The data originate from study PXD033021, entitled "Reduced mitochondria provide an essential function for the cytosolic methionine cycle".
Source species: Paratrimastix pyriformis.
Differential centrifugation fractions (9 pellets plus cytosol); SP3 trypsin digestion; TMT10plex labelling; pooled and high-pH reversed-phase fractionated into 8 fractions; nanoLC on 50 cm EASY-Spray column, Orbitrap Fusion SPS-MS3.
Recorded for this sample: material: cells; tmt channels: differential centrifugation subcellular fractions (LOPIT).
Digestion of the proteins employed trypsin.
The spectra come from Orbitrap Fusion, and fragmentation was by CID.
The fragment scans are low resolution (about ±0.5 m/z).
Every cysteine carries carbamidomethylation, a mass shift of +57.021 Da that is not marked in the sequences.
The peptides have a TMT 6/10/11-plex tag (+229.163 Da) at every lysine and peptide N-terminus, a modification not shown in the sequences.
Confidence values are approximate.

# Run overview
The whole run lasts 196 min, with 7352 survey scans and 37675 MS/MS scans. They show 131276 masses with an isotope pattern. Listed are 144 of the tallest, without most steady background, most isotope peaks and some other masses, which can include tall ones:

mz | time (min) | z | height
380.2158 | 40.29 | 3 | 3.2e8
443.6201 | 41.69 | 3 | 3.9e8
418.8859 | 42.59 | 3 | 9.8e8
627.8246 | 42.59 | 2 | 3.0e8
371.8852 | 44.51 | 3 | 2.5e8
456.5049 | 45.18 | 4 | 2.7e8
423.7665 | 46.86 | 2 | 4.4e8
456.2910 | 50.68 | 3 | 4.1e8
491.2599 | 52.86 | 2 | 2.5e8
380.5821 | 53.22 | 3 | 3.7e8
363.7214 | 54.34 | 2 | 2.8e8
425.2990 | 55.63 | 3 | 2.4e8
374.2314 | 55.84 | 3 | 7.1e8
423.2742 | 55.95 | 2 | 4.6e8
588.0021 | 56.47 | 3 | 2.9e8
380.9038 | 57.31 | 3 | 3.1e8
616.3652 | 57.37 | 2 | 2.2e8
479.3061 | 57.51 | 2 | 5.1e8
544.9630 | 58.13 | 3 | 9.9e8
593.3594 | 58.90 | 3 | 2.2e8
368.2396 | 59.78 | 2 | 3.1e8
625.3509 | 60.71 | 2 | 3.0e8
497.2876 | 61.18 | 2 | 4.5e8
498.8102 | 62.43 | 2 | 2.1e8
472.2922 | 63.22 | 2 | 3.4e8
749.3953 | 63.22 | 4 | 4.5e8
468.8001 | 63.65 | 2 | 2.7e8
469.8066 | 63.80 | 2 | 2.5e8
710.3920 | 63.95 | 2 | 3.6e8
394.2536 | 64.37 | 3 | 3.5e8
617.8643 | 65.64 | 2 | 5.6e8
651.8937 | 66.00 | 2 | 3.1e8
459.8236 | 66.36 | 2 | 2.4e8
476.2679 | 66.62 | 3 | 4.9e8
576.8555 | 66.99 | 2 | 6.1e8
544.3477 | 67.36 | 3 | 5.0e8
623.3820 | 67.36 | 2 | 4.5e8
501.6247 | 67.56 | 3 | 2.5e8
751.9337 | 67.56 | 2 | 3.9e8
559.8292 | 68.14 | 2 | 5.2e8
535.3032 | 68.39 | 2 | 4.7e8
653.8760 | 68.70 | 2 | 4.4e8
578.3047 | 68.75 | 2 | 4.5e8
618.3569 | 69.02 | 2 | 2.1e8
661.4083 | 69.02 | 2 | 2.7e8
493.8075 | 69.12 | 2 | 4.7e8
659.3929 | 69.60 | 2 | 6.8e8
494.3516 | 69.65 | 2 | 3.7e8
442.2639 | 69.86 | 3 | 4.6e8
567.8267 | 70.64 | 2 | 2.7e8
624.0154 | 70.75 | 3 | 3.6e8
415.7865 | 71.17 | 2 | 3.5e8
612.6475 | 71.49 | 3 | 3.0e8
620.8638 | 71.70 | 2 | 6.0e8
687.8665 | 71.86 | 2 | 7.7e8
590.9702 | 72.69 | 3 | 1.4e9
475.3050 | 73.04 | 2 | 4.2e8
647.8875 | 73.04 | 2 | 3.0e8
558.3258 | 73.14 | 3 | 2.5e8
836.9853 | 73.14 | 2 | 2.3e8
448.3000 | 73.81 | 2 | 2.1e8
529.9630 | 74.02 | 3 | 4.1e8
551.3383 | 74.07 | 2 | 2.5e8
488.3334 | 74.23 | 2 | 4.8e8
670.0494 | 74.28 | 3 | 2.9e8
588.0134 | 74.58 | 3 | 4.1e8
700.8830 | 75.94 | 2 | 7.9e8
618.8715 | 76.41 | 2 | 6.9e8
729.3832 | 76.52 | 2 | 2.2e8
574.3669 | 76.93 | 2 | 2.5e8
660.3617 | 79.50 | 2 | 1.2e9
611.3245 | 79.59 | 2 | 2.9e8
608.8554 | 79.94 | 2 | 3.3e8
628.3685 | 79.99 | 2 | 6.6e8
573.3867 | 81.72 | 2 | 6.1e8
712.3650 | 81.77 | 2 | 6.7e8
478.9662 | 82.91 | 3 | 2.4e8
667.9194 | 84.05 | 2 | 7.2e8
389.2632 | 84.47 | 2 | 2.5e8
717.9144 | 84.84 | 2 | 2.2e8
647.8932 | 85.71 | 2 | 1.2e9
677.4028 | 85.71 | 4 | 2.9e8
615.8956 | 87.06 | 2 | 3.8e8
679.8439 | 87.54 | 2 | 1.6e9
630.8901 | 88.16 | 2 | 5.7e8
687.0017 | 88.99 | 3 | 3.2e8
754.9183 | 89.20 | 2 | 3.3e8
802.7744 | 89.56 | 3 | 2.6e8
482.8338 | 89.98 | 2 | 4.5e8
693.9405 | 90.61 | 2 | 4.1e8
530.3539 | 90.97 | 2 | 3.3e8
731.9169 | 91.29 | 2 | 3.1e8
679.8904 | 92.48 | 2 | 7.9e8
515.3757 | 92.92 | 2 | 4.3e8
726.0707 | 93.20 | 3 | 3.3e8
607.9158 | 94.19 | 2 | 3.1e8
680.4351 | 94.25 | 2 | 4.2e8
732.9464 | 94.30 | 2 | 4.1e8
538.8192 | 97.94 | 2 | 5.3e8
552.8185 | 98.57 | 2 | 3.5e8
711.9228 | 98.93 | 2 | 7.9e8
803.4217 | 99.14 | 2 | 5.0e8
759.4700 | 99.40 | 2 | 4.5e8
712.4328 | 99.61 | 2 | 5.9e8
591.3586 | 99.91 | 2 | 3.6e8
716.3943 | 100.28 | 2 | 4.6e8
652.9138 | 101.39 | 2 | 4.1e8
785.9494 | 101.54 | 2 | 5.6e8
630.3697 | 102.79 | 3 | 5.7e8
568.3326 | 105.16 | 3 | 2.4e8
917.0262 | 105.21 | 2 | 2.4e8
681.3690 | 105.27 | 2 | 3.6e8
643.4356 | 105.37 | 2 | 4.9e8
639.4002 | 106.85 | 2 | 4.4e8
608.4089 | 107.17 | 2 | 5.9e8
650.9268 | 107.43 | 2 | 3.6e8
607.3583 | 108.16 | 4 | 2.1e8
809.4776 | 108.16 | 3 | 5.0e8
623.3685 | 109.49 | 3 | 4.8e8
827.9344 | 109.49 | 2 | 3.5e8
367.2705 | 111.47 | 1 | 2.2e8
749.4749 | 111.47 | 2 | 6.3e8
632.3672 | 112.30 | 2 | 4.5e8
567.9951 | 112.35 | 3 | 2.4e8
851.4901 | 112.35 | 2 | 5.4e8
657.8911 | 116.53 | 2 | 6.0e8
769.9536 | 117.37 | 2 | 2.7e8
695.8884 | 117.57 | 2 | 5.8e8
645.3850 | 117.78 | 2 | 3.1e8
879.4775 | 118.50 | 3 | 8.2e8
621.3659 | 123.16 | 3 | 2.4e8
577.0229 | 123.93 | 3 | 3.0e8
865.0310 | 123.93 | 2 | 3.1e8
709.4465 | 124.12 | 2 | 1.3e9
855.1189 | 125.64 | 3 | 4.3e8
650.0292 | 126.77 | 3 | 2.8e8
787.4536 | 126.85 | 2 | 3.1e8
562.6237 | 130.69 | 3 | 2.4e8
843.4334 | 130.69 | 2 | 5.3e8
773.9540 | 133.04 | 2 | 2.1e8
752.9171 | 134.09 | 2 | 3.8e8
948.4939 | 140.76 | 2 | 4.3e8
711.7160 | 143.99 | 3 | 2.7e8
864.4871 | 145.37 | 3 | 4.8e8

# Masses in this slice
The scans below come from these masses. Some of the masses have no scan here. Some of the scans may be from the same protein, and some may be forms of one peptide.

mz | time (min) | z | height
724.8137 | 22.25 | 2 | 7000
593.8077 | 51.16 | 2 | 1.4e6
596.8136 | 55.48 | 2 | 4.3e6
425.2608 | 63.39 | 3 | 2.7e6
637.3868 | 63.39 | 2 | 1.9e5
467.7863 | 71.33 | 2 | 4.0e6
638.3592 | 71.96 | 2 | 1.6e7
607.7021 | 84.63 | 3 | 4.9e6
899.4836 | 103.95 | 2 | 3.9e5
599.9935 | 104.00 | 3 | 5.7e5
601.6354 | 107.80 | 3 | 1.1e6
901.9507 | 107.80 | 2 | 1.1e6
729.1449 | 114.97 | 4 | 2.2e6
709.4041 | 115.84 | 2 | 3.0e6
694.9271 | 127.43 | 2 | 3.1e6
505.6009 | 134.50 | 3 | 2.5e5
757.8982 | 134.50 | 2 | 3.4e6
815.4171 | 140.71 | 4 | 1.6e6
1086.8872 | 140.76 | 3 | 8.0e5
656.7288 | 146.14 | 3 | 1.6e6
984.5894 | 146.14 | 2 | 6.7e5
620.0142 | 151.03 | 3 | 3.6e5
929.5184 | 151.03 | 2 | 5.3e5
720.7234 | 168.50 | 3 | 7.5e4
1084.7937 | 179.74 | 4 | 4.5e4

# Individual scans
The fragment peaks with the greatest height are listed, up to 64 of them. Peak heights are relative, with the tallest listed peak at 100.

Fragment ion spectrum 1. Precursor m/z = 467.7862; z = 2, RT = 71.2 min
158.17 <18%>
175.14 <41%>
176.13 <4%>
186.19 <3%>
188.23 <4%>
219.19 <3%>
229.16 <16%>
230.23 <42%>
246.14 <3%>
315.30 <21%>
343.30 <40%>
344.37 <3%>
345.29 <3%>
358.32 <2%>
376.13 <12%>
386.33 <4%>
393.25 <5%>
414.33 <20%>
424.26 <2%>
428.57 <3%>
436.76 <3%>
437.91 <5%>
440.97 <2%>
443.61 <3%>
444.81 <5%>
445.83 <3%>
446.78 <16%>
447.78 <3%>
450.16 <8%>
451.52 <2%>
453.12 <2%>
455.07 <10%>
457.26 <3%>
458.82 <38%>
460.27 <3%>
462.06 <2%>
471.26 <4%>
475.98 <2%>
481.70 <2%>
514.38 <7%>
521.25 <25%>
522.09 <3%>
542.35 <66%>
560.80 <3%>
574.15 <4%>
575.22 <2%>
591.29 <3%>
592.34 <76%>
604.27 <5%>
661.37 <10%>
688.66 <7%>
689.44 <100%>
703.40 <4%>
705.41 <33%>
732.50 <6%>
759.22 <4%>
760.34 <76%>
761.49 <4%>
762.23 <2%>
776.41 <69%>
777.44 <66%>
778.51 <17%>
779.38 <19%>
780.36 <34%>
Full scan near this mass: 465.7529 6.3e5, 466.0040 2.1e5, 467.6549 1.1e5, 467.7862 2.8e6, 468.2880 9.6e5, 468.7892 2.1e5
Candidate: LAGAFAR
Est. probability: 90%
Source protein: Alpha-1,3/1,6-mannosyltransferase ALG2 (PAPYR_3343, A0ABQ8UMC4)
Fragment ions: 158.17 (y1-NH3); 175.14 (y1); 229.16 (y2-NH3); 246.14 (y2); 315.30 (a1); 343.30 (b1); 376.13 (y3-NH3); 386.33 (a2); 393.25 (y3); 414.33 (b2); 458.82 (precursor-H2O^2+); 471.26 (b3); 514.38 (a4); 521.25 (y5); 522.09 (y5 isotope); 542.35 (b4); 592.34 (y6); 689.44 (b5); 732.50 (a6); 760.34 (b6); 761.49 (b6 isotope)

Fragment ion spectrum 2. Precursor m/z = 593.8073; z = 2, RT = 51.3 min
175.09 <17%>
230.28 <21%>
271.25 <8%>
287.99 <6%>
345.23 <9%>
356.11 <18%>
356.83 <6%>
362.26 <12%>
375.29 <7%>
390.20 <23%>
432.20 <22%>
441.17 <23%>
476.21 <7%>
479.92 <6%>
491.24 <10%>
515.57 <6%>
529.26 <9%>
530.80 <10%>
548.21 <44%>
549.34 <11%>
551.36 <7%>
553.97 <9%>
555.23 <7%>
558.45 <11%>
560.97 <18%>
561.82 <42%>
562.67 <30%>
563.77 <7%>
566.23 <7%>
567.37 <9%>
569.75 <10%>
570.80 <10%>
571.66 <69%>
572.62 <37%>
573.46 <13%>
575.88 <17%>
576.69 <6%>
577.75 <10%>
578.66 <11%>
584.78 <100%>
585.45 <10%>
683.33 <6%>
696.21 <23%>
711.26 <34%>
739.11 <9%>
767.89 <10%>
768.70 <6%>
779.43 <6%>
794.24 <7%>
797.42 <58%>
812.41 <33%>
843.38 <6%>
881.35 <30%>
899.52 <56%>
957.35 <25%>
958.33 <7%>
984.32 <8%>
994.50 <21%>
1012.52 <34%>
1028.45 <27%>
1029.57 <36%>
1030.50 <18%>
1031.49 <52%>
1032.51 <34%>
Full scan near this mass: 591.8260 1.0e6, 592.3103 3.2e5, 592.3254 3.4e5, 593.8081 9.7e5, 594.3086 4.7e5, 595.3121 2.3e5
Candidate: CTGYTSIR
Est. probability: 99%
Source protein: Xanthine dehydrogenase (PAPYR_3035, A0ABQ8USU5)
Fragment ions: 175.09 (y1); 271.25 (y2-NH3); 362.26 (a1); 375.29 (y3); 390.20 (b1); 476.21 (y4); 491.24 (b2); 548.21 (b3); 549.34 (b3 isotope); 584.78 (precursor-H2O^2+); 683.33 (a4); 711.26 (b4); 779.43 (y7-H2O); 794.24 (b5-H2O); 797.42 (y7); 812.41 (b5); 899.52 (b6); 994.50 (b7-H2O); 1012.52 (b7)

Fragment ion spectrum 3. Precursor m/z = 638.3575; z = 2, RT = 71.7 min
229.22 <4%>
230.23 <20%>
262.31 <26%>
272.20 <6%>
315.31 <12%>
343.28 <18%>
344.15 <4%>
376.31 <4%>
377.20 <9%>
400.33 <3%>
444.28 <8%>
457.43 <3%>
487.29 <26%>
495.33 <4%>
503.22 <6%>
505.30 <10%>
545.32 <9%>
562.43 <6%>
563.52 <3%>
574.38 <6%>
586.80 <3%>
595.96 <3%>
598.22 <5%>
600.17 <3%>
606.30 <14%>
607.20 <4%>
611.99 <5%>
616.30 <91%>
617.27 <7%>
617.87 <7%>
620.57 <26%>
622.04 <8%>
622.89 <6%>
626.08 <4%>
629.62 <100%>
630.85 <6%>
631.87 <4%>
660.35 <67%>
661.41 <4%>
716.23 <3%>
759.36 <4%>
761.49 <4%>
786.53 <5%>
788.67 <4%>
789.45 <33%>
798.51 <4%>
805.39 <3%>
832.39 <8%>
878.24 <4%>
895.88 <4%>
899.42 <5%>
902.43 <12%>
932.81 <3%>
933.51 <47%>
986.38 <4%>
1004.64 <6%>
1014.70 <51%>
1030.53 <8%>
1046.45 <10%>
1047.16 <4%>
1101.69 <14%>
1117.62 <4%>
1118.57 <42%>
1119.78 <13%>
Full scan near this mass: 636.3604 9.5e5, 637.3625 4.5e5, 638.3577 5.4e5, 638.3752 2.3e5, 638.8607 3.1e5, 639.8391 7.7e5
Candidate: ITTDELQAR
Est. probability: 95%
Source protein: Sfi1 spindle body domain-containing protein (PAPYR_740, A0ABQ8UW81)
Fragment ions: 315.31 (a1); 343.28 (b1); 444.28 (b2); 487.29 (y4); 545.32 (b3); 598.22 (y5-H2O); 616.30 (y5); 617.27 (y5 isotope); 629.62 (precursor-H2O^2+); 660.35 (b4); 661.41 (b4 isotope); 789.45 (b5); 832.39 (y7); 902.43 (b6); 933.51 (y8); 1030.53 (b7); 1101.69 (b8)

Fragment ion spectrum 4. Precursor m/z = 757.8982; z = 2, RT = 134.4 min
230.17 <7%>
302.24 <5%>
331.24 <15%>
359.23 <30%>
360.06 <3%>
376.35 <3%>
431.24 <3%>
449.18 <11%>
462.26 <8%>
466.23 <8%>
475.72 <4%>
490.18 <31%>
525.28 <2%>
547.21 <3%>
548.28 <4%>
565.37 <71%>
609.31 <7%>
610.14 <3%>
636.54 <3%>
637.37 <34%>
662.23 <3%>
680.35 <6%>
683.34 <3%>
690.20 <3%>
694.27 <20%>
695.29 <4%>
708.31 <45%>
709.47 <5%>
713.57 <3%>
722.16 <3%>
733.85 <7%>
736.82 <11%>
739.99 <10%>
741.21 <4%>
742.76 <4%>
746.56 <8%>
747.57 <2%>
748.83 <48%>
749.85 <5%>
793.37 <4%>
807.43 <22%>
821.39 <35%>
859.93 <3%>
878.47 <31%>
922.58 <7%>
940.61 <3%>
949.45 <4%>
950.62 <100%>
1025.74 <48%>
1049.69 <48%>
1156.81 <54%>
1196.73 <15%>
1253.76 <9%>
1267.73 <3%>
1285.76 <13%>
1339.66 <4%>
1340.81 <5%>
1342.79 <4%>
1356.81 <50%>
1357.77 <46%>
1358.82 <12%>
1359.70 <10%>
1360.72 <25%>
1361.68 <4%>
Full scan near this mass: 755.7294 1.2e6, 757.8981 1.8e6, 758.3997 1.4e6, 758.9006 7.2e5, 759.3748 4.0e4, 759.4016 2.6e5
Candidate: EMFALEVFGSR
Est. probability: 99%
Source protein: Alpha-1,3/1,6-mannosyltransferase ALG2 (PAPYR_3343, A0ABQ8UMC4)
Fragment ions: 302.24 (y3-NH3); 331.24 (a1); 359.23 (b1); 360.06 (b1 isotope); 449.18 (y4-NH3); 462.26 (a2); 466.23 (y4); 490.18 (b2); 547.21 (y5-H2O); 548.28 (y5-NH3); 565.37 (y5); 609.31 (a3); 637.37 (b3); 680.35 (a4); 694.27 (y6); 695.29 (y6 isotope); 708.31 (b4); 709.47 (b4 isotope); 748.83 (precursor-H2O^2+); 807.43 (y7); 821.39 (b5); 878.47 (y8); 922.58 (a6); 950.62 (b6); 1025.74 (y9); 1049.69 (b7); 1156.81 (y10); 1196.73 (b8); 1253.76 (b9); 1340.81 (b10)

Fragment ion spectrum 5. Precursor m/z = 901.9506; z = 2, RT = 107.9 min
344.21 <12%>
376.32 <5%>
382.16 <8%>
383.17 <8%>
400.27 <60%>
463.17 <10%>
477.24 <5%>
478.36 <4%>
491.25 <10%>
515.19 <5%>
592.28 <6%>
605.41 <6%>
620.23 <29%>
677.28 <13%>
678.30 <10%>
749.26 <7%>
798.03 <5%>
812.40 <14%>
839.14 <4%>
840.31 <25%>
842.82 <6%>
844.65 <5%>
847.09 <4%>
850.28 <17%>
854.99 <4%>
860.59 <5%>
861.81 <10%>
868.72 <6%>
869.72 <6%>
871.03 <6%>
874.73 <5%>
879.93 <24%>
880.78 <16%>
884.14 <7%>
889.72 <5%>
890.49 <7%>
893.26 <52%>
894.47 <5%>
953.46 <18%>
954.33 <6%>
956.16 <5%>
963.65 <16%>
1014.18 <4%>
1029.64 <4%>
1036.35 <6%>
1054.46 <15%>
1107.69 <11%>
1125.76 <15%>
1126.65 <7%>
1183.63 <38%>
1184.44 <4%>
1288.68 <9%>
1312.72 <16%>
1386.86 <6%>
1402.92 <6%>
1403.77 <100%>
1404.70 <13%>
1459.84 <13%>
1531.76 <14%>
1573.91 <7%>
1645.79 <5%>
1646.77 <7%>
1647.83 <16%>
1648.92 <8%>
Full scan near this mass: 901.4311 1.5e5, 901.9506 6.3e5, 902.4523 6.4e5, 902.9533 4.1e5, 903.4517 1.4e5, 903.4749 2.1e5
Candidate: NFEGYLTAYDQPR
Est. probability: 99%
Source protein: L-lysine 2 (PAPYR_7699, A0ABQ8UCH3)
Fragment ions: 344.21 (b1); 382.16 (y3-H2O); 400.27 (y3); 463.17 (a2); 491.25 (b2); 515.19 (y4); 620.23 (b3); 677.28 (b4); 749.26 (y6); 812.40 (a5); 840.31 (b5); 850.28 (y7); 893.26 (precursor-H2O^2+); 953.46 (b6); 954.33 (b6 isotope); 963.65 (y8); 1054.46 (b7); 1107.69 (b8-H2O); 1125.76 (b8); 1183.63 (y10); 1184.44 (y10 isotope); 1288.68 (b9); 1312.72 (y11); 1403.77 (b10); 1404.70 (b10 isotope); 1459.84 (y12); 1531.76 (b11)

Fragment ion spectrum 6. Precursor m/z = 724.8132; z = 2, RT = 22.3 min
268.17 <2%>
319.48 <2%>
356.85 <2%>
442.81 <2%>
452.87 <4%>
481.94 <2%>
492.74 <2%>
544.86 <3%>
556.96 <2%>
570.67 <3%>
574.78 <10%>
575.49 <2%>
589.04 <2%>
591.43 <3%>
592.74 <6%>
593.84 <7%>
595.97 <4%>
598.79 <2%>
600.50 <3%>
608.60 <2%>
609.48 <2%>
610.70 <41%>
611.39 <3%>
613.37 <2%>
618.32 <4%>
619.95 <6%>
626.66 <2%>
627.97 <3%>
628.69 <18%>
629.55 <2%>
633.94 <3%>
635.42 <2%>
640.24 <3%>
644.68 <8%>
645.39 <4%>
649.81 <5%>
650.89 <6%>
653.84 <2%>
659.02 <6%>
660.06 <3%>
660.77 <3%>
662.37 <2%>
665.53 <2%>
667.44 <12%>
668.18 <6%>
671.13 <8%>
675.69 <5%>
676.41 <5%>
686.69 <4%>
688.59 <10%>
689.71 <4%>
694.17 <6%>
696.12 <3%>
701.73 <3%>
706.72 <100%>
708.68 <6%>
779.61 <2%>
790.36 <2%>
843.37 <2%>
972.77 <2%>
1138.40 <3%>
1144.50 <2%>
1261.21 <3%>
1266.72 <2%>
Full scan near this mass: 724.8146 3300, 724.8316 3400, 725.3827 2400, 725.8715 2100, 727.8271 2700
Candidate: no reliable match

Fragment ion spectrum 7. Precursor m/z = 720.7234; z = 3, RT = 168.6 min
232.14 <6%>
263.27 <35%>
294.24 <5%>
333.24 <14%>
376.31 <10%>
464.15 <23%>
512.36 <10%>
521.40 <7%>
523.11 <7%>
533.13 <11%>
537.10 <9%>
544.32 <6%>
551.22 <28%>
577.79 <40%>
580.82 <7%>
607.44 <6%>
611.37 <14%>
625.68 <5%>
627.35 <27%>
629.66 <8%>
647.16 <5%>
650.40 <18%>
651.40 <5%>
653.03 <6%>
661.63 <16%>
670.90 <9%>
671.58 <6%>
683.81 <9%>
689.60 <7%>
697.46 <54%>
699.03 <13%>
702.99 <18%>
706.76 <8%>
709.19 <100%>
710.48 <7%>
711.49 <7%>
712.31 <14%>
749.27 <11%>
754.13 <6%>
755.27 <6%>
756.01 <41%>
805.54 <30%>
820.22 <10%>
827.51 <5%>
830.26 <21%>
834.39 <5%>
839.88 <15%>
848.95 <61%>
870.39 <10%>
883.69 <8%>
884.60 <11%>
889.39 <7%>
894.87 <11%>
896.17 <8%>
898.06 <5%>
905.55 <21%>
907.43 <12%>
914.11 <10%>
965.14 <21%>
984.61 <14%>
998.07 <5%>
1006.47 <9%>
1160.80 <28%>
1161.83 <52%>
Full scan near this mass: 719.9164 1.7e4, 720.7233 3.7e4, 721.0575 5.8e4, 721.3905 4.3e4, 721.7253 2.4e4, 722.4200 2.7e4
Candidate: AVDVNPSEIVSAVVSMTGR
Est. probability: 90%
Source protein: EGF domain-specific O-linked N-acetylglucosamine transferase (PAPYR_5945, A0ABQ8UJJ5)
Fragment ions: 232.14 (y2); 333.24 (y3); 464.15 (y4); 533.13 (y5-H2O); 551.22 (y5); 577.79 (b9^2+); 627.35 (b10^2+); 650.40 (y6); 651.40 (y6 isotope); 670.90 (b11^2+); 697.46 (b12-H2O^2+); 706.76 (b12^2+); 749.27 (y7); 756.01 (b13^2+); 805.54 (b14^2+); 848.95 (b15^2+); 889.39 (y9-H2O); 905.55 (b16-H2O^2+); 907.43 (y9); 965.14 (b17^2+); 984.61 (b18-H2O^2+); 1006.47 (y10)

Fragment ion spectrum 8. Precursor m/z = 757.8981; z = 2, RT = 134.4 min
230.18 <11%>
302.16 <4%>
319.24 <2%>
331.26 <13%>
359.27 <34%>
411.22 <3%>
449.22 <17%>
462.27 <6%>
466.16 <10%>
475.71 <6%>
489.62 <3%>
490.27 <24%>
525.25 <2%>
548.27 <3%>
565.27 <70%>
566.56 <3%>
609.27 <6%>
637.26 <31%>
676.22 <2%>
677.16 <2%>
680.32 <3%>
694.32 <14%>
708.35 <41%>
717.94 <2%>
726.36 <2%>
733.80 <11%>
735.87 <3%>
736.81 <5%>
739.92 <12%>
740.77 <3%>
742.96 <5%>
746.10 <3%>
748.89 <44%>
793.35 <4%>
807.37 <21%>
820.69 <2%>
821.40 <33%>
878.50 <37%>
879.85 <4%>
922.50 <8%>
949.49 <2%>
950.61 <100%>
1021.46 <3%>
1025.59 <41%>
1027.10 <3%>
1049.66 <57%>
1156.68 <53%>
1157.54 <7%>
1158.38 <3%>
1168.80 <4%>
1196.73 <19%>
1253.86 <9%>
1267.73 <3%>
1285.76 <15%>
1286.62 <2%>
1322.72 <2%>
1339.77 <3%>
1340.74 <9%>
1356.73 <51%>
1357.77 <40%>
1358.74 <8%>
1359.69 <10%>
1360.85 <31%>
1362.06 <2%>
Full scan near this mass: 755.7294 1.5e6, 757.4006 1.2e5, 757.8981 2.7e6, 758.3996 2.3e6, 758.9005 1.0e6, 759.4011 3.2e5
Same precursor as scan 4 and at about the same time. Recurring here: scan 4's b10, y4, y5, y6, y7, y8, y9 and y10.
Candidate: EMFALEVFGSR
Est. probability: 99%
Source protein: Alpha-1,3/1,6-mannosyltransferase ALG2 (PAPYR_3343, A0ABQ8UMC4)
Fragment ions: 302.16 (y3-NH3); 319.24 (y3); 331.26 (a1); 359.27 (b1); 449.22 (y4-NH3); 462.27 (a2); 466.16 (y4); 490.27 (b2); 548.27 (y5-NH3); 565.27 (y5); 609.27 (a3); 637.26 (b3); 676.22 (y6-H2O); 680.32 (a4); 694.32 (y6); 708.35 (b4); 748.89 (precursor-H2O^2+); 807.37 (y7); 821.40 (b5); 878.50 (y8); 922.50 (a6); 950.61 (b6); 1025.59 (y9); 1049.66 (b7); 1156.68 (y10); 1157.54 (y10 isotope); 1196.73 (b8); 1253.86 (b9); 1322.72 (b10-H2O); 1340.74 (b10)

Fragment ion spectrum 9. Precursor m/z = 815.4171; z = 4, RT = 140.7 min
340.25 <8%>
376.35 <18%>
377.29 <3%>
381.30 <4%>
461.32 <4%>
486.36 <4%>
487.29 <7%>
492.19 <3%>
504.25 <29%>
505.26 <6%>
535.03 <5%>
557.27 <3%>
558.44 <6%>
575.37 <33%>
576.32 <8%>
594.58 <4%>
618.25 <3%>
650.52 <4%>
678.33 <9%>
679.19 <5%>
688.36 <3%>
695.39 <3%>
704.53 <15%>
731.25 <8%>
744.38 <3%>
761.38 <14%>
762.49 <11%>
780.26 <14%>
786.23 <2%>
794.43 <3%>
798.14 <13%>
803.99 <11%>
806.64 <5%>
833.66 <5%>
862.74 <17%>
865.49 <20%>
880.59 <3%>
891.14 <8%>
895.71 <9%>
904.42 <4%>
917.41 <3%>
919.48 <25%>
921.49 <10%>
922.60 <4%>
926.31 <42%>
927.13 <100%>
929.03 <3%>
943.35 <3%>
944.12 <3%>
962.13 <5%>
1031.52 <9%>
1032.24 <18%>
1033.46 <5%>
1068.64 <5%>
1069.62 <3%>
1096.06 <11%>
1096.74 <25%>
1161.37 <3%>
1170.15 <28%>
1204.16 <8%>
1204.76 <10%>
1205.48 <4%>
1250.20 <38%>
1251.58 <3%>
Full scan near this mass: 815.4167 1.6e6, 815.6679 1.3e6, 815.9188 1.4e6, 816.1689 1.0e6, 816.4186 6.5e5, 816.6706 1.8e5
Candidate: FDFPGPQSHLPAAEGAPIEFCWAQK
Est. probability: 99%
Source protein: Xanthine dehydrogenase (PAPYR_3035, A0ABQ8USU5)
Fragment ions: 376.35 (y1); 381.30 (y4^2+); 461.32 (y5^2+); 486.36 (y2-H2O); 487.29 (y2-NH3); 492.19 (b2); 504.25 (y2); 505.26 (y2 isotope); 558.44 (y3-NH3); 575.37 (y3); 576.32 (y3 isotope); 678.33 (b10^2+); 704.53 (y9^2+); 744.38 (y4-NH3); 761.38 (y4); 798.14 (b13^2+); 862.74 (b14^2+); 891.14 (b15^2+); 921.49 (y5); 922.60 (y5 isotope); 926.31 (b16^2+); 1031.52 (b18^2+); 1096.06 (b19^2+)

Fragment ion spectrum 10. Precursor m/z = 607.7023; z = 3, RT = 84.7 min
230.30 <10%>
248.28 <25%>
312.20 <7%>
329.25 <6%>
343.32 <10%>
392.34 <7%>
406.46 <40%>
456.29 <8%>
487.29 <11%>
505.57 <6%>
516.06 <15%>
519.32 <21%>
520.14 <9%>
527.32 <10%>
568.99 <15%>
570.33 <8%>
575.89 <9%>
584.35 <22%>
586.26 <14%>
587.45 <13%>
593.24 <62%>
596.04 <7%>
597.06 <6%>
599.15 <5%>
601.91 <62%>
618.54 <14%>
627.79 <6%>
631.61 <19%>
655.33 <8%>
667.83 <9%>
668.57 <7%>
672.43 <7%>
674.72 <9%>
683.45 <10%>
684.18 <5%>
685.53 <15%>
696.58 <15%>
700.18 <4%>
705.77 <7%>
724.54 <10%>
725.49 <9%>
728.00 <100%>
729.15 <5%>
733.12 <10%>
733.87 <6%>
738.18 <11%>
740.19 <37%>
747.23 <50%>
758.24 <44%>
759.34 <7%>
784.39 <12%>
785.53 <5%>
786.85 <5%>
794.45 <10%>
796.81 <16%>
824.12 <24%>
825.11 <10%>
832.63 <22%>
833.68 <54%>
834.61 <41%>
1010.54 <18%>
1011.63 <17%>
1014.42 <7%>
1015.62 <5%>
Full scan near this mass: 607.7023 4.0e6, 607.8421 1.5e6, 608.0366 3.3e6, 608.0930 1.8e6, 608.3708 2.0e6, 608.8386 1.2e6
Candidate: LLAQRPEVVVGTPGR
Est. probability: 99%
Source protein: ATP-dependent RNA helicase (PAPYR_8558, A0ABQ8UAC5)
Fragment ions: 312.20 (y3-NH3); 329.25 (y3); 343.32 (b1 or y7^2+); 406.46 (b5^2+); 456.29 (b2); 487.29 (y5); 519.32 (b7^2+); 527.32 (b3); 568.99 (b8^2+); 586.26 (y6); 601.91 (precursor-H2O^3+); 618.54 (b9^2+); 655.33 (b4); 667.83 (b10^2+); 683.45 (y13^2+); 685.53 (y7); 696.58 (b11^2+); 740.19 (y14^2+); 747.23 (b12^2+); 784.39 (y8); 785.53 (y8 isotope); 794.45 (b5-NH3); 824.12 (b14^2+); 1010.54 (y10)

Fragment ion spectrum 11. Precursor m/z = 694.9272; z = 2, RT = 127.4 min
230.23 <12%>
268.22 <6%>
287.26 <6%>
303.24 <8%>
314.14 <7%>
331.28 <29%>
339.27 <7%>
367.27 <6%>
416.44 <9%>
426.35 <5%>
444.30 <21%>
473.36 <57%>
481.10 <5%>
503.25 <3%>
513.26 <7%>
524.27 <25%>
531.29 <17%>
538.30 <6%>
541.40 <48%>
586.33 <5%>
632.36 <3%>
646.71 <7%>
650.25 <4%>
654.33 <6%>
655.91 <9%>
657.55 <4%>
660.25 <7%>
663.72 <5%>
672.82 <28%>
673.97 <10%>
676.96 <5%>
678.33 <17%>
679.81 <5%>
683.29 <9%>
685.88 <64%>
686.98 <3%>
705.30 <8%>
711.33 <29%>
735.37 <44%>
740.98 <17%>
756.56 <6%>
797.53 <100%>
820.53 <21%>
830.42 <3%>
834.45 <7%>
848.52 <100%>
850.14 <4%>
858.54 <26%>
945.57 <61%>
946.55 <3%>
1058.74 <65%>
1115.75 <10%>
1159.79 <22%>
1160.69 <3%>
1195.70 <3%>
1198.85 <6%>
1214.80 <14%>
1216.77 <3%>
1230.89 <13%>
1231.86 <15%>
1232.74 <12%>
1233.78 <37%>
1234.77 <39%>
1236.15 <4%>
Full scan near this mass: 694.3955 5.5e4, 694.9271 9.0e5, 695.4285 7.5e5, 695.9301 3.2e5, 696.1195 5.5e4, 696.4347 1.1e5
Candidate: TLSFGIPIGVR
Est. probability: 99%
Source protein: ATP-dependent RNA helicase (PAPYR_8558, A0ABQ8UAC5)
Fragment ions: 303.24 (a1); 314.14 (y3-NH3); 331.28 (b1 or y3); 416.44 (a2); 444.30 (y4 or b2); 473.36 (y9^2+); 513.26 (b3-H2O); 524.27 (y5-NH3); 531.29 (b3); 541.40 (y5); 654.33 (y6); 678.33 (b4); 685.88 (precursor-H2O^2+); 711.33 (y7); 735.37 (b5); 820.53 (a6); 830.42 (b6-H2O); 848.52 (b6); 858.54 (y8); 945.57 (y9); 946.55 (y9 isotope); 1058.74 (y10); 1115.75 (b9); 1214.80 (b10)

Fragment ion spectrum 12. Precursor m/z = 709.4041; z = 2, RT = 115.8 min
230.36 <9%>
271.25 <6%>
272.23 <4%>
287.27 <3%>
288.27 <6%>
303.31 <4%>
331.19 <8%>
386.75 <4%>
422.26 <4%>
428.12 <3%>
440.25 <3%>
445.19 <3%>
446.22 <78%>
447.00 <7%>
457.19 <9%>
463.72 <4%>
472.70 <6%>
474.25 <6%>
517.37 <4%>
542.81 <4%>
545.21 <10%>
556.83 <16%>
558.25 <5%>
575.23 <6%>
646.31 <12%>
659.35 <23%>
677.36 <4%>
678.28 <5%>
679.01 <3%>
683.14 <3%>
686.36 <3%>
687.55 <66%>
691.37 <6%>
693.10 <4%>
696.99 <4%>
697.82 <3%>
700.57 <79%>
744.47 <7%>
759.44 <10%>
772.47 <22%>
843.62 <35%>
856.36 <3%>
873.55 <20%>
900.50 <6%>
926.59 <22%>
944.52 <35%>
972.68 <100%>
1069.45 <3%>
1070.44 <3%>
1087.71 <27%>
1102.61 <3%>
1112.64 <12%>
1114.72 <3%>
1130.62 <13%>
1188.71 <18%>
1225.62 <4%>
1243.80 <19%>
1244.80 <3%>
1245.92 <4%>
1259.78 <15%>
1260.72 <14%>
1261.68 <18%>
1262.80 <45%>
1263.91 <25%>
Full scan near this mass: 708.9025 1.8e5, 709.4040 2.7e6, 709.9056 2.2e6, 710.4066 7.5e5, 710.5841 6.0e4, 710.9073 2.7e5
Candidate: TDVNLATWIR
Est. probability: 99%
Source protein: Xanthine dehydrogenase (PAPYR_3035, A0ABQ8USU5)
Fragment ions: 271.25 (y2-NH3); 288.27 (y2); 303.31 (a1); 331.19 (b1); 446.22 (b2); 457.19 (y3-NH3); 474.25 (y3); 517.37 (a3); 545.21 (b3); 558.25 (y4-NH3); 575.23 (y4); 646.31 (y5); 659.35 (b4); 700.57 (precursor-H2O^2+); 744.47 (a5); 759.44 (y6); 772.47 (b5); 843.62 (b6); 873.55 (y7); 926.59 (b7-H2O); 944.52 (b7); 972.68 (y8); 1087.71 (y9); 1102.61 (a8); 1112.64 (b8-H2O); 1130.62 (b8); 1225.62 (b9-H2O); 1243.80 (b9); 1244.80 (b9 isotope)

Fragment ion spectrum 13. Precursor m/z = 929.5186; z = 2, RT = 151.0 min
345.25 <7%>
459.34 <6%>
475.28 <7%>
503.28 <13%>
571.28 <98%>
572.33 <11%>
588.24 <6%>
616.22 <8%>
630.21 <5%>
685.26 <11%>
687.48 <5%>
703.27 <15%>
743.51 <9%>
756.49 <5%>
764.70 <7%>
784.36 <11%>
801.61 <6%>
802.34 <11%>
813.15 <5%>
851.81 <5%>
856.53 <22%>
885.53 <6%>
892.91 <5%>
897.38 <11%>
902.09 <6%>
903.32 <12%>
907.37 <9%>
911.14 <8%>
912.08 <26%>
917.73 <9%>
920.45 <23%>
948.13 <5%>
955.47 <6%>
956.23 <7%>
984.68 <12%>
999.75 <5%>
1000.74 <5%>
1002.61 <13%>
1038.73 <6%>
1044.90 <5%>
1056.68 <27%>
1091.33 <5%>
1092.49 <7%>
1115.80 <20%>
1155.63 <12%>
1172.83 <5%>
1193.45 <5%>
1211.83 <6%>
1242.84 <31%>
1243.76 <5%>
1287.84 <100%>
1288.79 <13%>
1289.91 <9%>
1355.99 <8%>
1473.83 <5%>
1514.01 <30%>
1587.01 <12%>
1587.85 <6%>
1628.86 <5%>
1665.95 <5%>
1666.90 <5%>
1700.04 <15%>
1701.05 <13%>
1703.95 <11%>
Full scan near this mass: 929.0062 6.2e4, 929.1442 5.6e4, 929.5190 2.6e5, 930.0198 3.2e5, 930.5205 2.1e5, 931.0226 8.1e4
Candidate: DGTLSVTVLGDWIPR
Est. probability: 99%
Source protein: Alpha-1,3/1,6-mannosyltransferase ALG2 (PAPYR_3343, A0ABQ8UMC4)
Fragment ions: 345.25 (b1); 475.28 (a3); 503.28 (b3); 571.28 (y4); 572.33 (y4 isotope); 616.22 (b4); 685.26 (b5-H2O); 703.27 (b5); 743.51 (y6); 784.36 (b6-H2O); 802.34 (b6); 856.53 (y7); 885.53 (b7-H2O); 903.32 (b7); 920.45 (precursor-H2O^2+); 955.47 (y8); 984.68 (b8-H2O); 1002.61 (b8); 1038.73 (y9-H2O); 1056.68 (y9); 1115.80 (b9); 1155.63 (y10); 1172.83 (b10); 1242.84 (y11); 1243.76 (y11 isotope); 1287.84 (b11); 1288.79 (b11 isotope); 1355.99 (y12); 1473.83 (b12); 1514.01 (y14); 1587.01 (b13); 1587.85 (b13 isotope); 1665.95 (b14-H2O)

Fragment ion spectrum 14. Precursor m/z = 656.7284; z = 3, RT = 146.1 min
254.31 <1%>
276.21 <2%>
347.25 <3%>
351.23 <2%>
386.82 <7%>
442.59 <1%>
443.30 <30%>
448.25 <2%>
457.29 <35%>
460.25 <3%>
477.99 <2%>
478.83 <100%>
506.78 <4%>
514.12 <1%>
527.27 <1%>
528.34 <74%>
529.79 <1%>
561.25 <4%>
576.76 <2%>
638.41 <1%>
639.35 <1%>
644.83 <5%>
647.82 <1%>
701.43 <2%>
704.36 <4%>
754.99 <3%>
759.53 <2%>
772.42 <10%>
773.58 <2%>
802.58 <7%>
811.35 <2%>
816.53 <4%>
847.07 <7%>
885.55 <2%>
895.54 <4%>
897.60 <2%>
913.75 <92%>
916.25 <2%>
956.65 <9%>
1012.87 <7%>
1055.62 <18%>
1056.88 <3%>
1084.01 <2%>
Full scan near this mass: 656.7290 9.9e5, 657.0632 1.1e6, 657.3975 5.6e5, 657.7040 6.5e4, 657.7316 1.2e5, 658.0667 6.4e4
Candidate: IDATAALAVPGVVTLATR
Est. probability: 99%
Source protein: Xanthine dehydrogenase (PAPYR_3035, A0ABQ8USU5)
Fragment ions: 347.25 (y3); 443.30 (y4-NH3 or b7^2+); 457.29 (y9^2+); 460.25 (y4); 478.83 (b8^2+); 506.78 (y10^2+); 528.34 (b9^2+); 561.25 (y5); 576.76 (b10^2+); 704.36 (b13^2+); 754.99 (b14^2+); 759.53 (y7); 772.42 (b6); 773.58 (b6 isotope); 802.58 (b15-H2O^2+); 816.53 (y8); 847.07 (b16^2+); 895.54 (y9-H2O); 913.75 (y9); 956.65 (b8); 1012.87 (y10); 1055.62 (b9)

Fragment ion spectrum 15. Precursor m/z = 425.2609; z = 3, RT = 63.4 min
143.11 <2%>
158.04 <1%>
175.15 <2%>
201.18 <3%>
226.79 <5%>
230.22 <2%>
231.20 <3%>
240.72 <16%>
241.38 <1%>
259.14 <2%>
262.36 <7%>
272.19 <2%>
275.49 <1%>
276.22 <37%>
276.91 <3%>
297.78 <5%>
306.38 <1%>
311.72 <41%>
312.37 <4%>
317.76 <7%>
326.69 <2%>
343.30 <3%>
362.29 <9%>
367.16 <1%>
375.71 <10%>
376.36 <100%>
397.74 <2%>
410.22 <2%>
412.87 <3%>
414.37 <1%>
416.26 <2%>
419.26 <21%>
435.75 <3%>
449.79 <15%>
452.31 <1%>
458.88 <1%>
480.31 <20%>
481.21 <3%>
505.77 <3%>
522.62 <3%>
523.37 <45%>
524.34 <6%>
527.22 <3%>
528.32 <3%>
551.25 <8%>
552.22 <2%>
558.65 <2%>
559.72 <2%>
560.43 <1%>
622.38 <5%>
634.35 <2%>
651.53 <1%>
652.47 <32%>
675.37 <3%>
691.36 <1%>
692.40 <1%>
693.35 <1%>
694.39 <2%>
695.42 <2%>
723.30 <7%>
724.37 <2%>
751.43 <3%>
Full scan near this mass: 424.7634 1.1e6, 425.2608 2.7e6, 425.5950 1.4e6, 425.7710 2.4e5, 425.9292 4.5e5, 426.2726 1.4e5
Candidate: LHAAEFK
Est. probability: 99%
Source protein: Xanthine dehydrogenase (PAPYR_3035, A0ABQ8USU5)
Fragment ions: 240.72 (b2^2+); 276.22 (b3^2+); 311.72 (b4^2+); 343.30 (b1); 362.29 (y4^2+); 376.36 (y1 or b5^2+); 397.74 (y5^2+); 419.26 (precursor-H2O^3+); 449.79 (b6^2+); 480.31 (b2); 481.21 (b2 isotope); 523.37 (y2); 524.34 (y2 isotope); 551.25 (b3); 552.22 (b3 isotope); 622.38 (b4); 634.35 (y3-H2O); 652.47 (y3); 723.30 (y4); 724.37 (y4 isotope); 751.43 (b5)

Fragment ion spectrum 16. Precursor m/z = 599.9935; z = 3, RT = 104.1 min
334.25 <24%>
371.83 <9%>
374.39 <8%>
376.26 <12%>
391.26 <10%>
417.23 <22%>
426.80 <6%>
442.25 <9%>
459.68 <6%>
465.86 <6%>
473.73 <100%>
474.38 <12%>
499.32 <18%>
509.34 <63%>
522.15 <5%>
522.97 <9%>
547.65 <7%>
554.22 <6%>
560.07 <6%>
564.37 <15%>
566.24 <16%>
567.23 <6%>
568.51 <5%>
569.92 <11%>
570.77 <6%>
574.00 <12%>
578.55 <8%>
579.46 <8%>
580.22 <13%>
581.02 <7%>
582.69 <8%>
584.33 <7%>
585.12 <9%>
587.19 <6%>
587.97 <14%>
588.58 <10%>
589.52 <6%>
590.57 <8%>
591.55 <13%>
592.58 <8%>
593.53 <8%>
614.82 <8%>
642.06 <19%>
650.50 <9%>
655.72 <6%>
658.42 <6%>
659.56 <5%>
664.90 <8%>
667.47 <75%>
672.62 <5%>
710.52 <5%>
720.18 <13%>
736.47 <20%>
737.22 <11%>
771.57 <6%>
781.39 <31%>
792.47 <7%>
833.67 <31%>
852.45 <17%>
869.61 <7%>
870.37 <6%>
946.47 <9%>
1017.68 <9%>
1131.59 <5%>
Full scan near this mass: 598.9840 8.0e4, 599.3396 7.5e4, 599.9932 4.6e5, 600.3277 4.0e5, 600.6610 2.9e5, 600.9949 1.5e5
Candidate: CVACLIANPAGPVAR
Est. probability: 99%
Source protein: Alpha-1,3/1,6-mannosyltransferase ALG2 (PAPYR_3343, A0ABQ8UMC4)
Fragment ions: 334.25 (y7^2+); 391.26 (y8^2+); 426.80 (y9^2+); 442.25 (y4); 473.73 (b6^2+); 499.32 (y5); 509.34 (b7^2+); 566.24 (b8^2+); 614.82 (b9^2+); 650.50 (b10^2+); 667.47 (y7); 720.18 (b4); 781.39 (y8); 833.67 (b5); 852.45 (y9); 946.47 (b6); 1017.68 (b7); 1131.59 (b8)

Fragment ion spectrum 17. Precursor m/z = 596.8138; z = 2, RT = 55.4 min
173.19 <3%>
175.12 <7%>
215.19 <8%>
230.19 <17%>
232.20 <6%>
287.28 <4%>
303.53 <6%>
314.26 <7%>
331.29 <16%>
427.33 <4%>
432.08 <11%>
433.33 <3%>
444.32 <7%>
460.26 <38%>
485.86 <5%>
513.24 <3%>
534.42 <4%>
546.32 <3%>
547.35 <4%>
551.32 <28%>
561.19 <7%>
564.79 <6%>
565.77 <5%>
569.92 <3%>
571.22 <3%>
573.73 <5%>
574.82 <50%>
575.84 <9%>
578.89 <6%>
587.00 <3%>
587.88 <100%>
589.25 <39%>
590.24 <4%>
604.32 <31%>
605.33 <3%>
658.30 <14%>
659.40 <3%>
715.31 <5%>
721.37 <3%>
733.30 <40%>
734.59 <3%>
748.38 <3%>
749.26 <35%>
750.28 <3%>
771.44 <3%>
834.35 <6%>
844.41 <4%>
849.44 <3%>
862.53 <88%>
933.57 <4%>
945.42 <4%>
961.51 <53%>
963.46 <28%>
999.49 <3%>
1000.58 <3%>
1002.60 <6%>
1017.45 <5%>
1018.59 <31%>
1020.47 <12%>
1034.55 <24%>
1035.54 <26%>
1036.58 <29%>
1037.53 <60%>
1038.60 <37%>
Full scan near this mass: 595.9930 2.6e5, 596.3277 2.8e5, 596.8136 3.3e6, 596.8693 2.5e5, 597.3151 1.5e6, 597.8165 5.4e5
Candidate: TEECLVGR
Est. probability: 99%
Source protein: Xanthine dehydrogenase (PAPYR_3035, A0ABQ8USU5)
Fragment ions: 175.12 (y1); 215.19 (y2-NH3); 232.20 (y2); 314.26 (y3-NH3); 331.29 (y3 or b1); 427.33 (y4-NH3); 432.08 (a2 or y7^2+); 444.32 (y4); 460.26 (b2); 561.19 (a3); 571.22 (b3-H2O); 587.88 (precursor-H2O^2+); 589.25 (b3); 590.24 (b3 isotope); 604.32 (y5); 605.33 (y5 isotope); 715.31 (y6-H2O); 721.37 (a4); 733.30 (y6); 749.26 (b4); 750.28 (b4 isotope); 862.53 (y7 or b5); 961.51 (b6); 1018.59 (b7)

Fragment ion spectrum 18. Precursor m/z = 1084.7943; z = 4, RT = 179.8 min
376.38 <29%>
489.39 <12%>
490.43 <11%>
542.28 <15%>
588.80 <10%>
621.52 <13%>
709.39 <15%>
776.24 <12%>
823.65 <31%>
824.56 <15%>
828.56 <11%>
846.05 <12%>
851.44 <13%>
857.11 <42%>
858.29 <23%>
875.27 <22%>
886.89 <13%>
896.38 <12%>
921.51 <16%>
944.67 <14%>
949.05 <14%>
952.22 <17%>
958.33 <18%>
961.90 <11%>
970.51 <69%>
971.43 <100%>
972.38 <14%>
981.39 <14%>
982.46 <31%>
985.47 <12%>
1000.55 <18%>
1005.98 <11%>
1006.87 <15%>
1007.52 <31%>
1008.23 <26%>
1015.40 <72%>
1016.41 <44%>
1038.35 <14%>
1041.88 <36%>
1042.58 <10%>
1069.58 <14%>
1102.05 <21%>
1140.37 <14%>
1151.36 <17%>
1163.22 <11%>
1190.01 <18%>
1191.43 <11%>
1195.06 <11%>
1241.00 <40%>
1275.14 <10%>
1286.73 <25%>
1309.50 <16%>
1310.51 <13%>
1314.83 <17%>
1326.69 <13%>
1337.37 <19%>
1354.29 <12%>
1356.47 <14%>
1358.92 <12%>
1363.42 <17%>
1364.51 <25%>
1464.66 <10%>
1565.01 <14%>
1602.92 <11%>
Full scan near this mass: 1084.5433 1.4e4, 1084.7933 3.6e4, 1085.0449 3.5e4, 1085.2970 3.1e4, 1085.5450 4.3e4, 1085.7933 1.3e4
Candidate: no peptide assigned

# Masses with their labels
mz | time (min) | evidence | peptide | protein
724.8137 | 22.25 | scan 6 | unknown | -
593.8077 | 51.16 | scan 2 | CTGYTSIR | Xanthine dehydrogenase (A0ABQ8USU5)
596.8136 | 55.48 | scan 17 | TEECLVGR | Xanthine dehydrogenase (A0ABQ8USU5)
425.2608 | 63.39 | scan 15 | LHAAEFK | Xanthine dehydrogenase (A0ABQ8USU5)
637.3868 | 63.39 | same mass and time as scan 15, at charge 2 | LHAAEFK | Xanthine dehydrogenase (A0ABQ8USU5)
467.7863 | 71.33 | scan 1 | LAGAFAR | Alpha-1,3/1,6-mannosyltransferase ALG2 (A0ABQ8UMC4)
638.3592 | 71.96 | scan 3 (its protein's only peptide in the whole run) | ITTDELQAR | Sfi1 spindle body domain-containing protein (A0ABQ8UW81) (rests on one peptide)
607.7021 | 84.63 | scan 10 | LLAQRPEVVVGTPGR | ATP-dependent RNA helicase (A0ABQ8UAC5)
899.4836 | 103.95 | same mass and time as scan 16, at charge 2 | CVACLIANPAGPVAR | Alpha-1,3/1,6-mannosyltransferase ALG2 (A0ABQ8UMC4)
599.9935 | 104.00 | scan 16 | CVACLIANPAGPVAR | Alpha-1,3/1,6-mannosyltransferase ALG2 (A0ABQ8UMC4)
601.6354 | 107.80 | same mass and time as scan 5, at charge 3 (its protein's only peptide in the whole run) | NFEGYLTAYDQPR | L-lysine 2 (A0ABQ8UCH3) (rests on one peptide)
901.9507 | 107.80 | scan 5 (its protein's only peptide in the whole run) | NFEGYLTAYDQPR | L-lysine 2 (A0ABQ8UCH3) (rests on one peptide)
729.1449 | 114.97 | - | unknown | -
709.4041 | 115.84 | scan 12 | TDVNLATWIR | Xanthine dehydrogenase (A0ABQ8USU5)
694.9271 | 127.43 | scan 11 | TLSFGIPIGVR | ATP-dependent RNA helicase (A0ABQ8UAC5)
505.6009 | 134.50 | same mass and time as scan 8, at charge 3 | EMFALEVFGSR | Alpha-1,3/1,6-mannosyltransferase ALG2 (A0ABQ8UMC4)
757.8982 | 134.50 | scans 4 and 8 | EMFALEVFGSR | Alpha-1,3/1,6-mannosyltransferase ALG2 (A0ABQ8UMC4)
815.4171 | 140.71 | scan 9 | FDFPGPQSHLPAAEGAPIEFCWAQK | Xanthine dehydrogenase (A0ABQ8USU5)
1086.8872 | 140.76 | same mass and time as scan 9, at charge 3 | FDFPGPQSHLPAAEGAPIEFCWAQK | Xanthine dehydrogenase (A0ABQ8USU5)
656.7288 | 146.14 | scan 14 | IDATAALAVPGVVTLATR | Xanthine dehydrogenase (A0ABQ8USU5)
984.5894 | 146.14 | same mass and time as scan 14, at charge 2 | IDATAALAVPGVVTLATR | Xanthine dehydrogenase (A0ABQ8USU5)
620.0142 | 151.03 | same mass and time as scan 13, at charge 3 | DGTLSVTVLGDWIPR | Alpha-1,3/1,6-mannosyltransferase ALG2 (A0ABQ8UMC4)
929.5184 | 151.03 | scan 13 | DGTLSVTVLGDWIPR | Alpha-1,3/1,6-mannosyltransferase ALG2 (A0ABQ8UMC4)
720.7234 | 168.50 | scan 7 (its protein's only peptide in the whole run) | AVDVNPSEIVSAVVSMTGR | EGF domain-specific O-linked N-acetylglucosamine transferase (A0ABQ8UJJ5) (rests on one peptide)
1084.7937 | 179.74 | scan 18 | unknown | -

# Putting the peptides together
- Scans 1, 4, 8, 13 and 16: 4 peptides of Alpha-1,3/1,6-mannosyltransferase ALG2 (PAPYR_3343, A0ABQ8UMC4). These scans cover residues 51-65, 387-408 and 529-539 of its 555 residues.
- Scans 2, 9, 12, 14, 15 and 17: 6 peptides of Xanthine dehydrogenase (PAPYR_3035, A0ABQ8USU5). These scans cover residues 21-30, 154-161, 401-425, 474-481, 622-639 and 859-865 of its 1432 residues.
- Scans 10 and 11: 2 peptides of ATP-dependent RNA helicase (PAPYR_8558, A0ABQ8UAC5). These scans cover residues 68-78 and 375-389 of its 697 residues.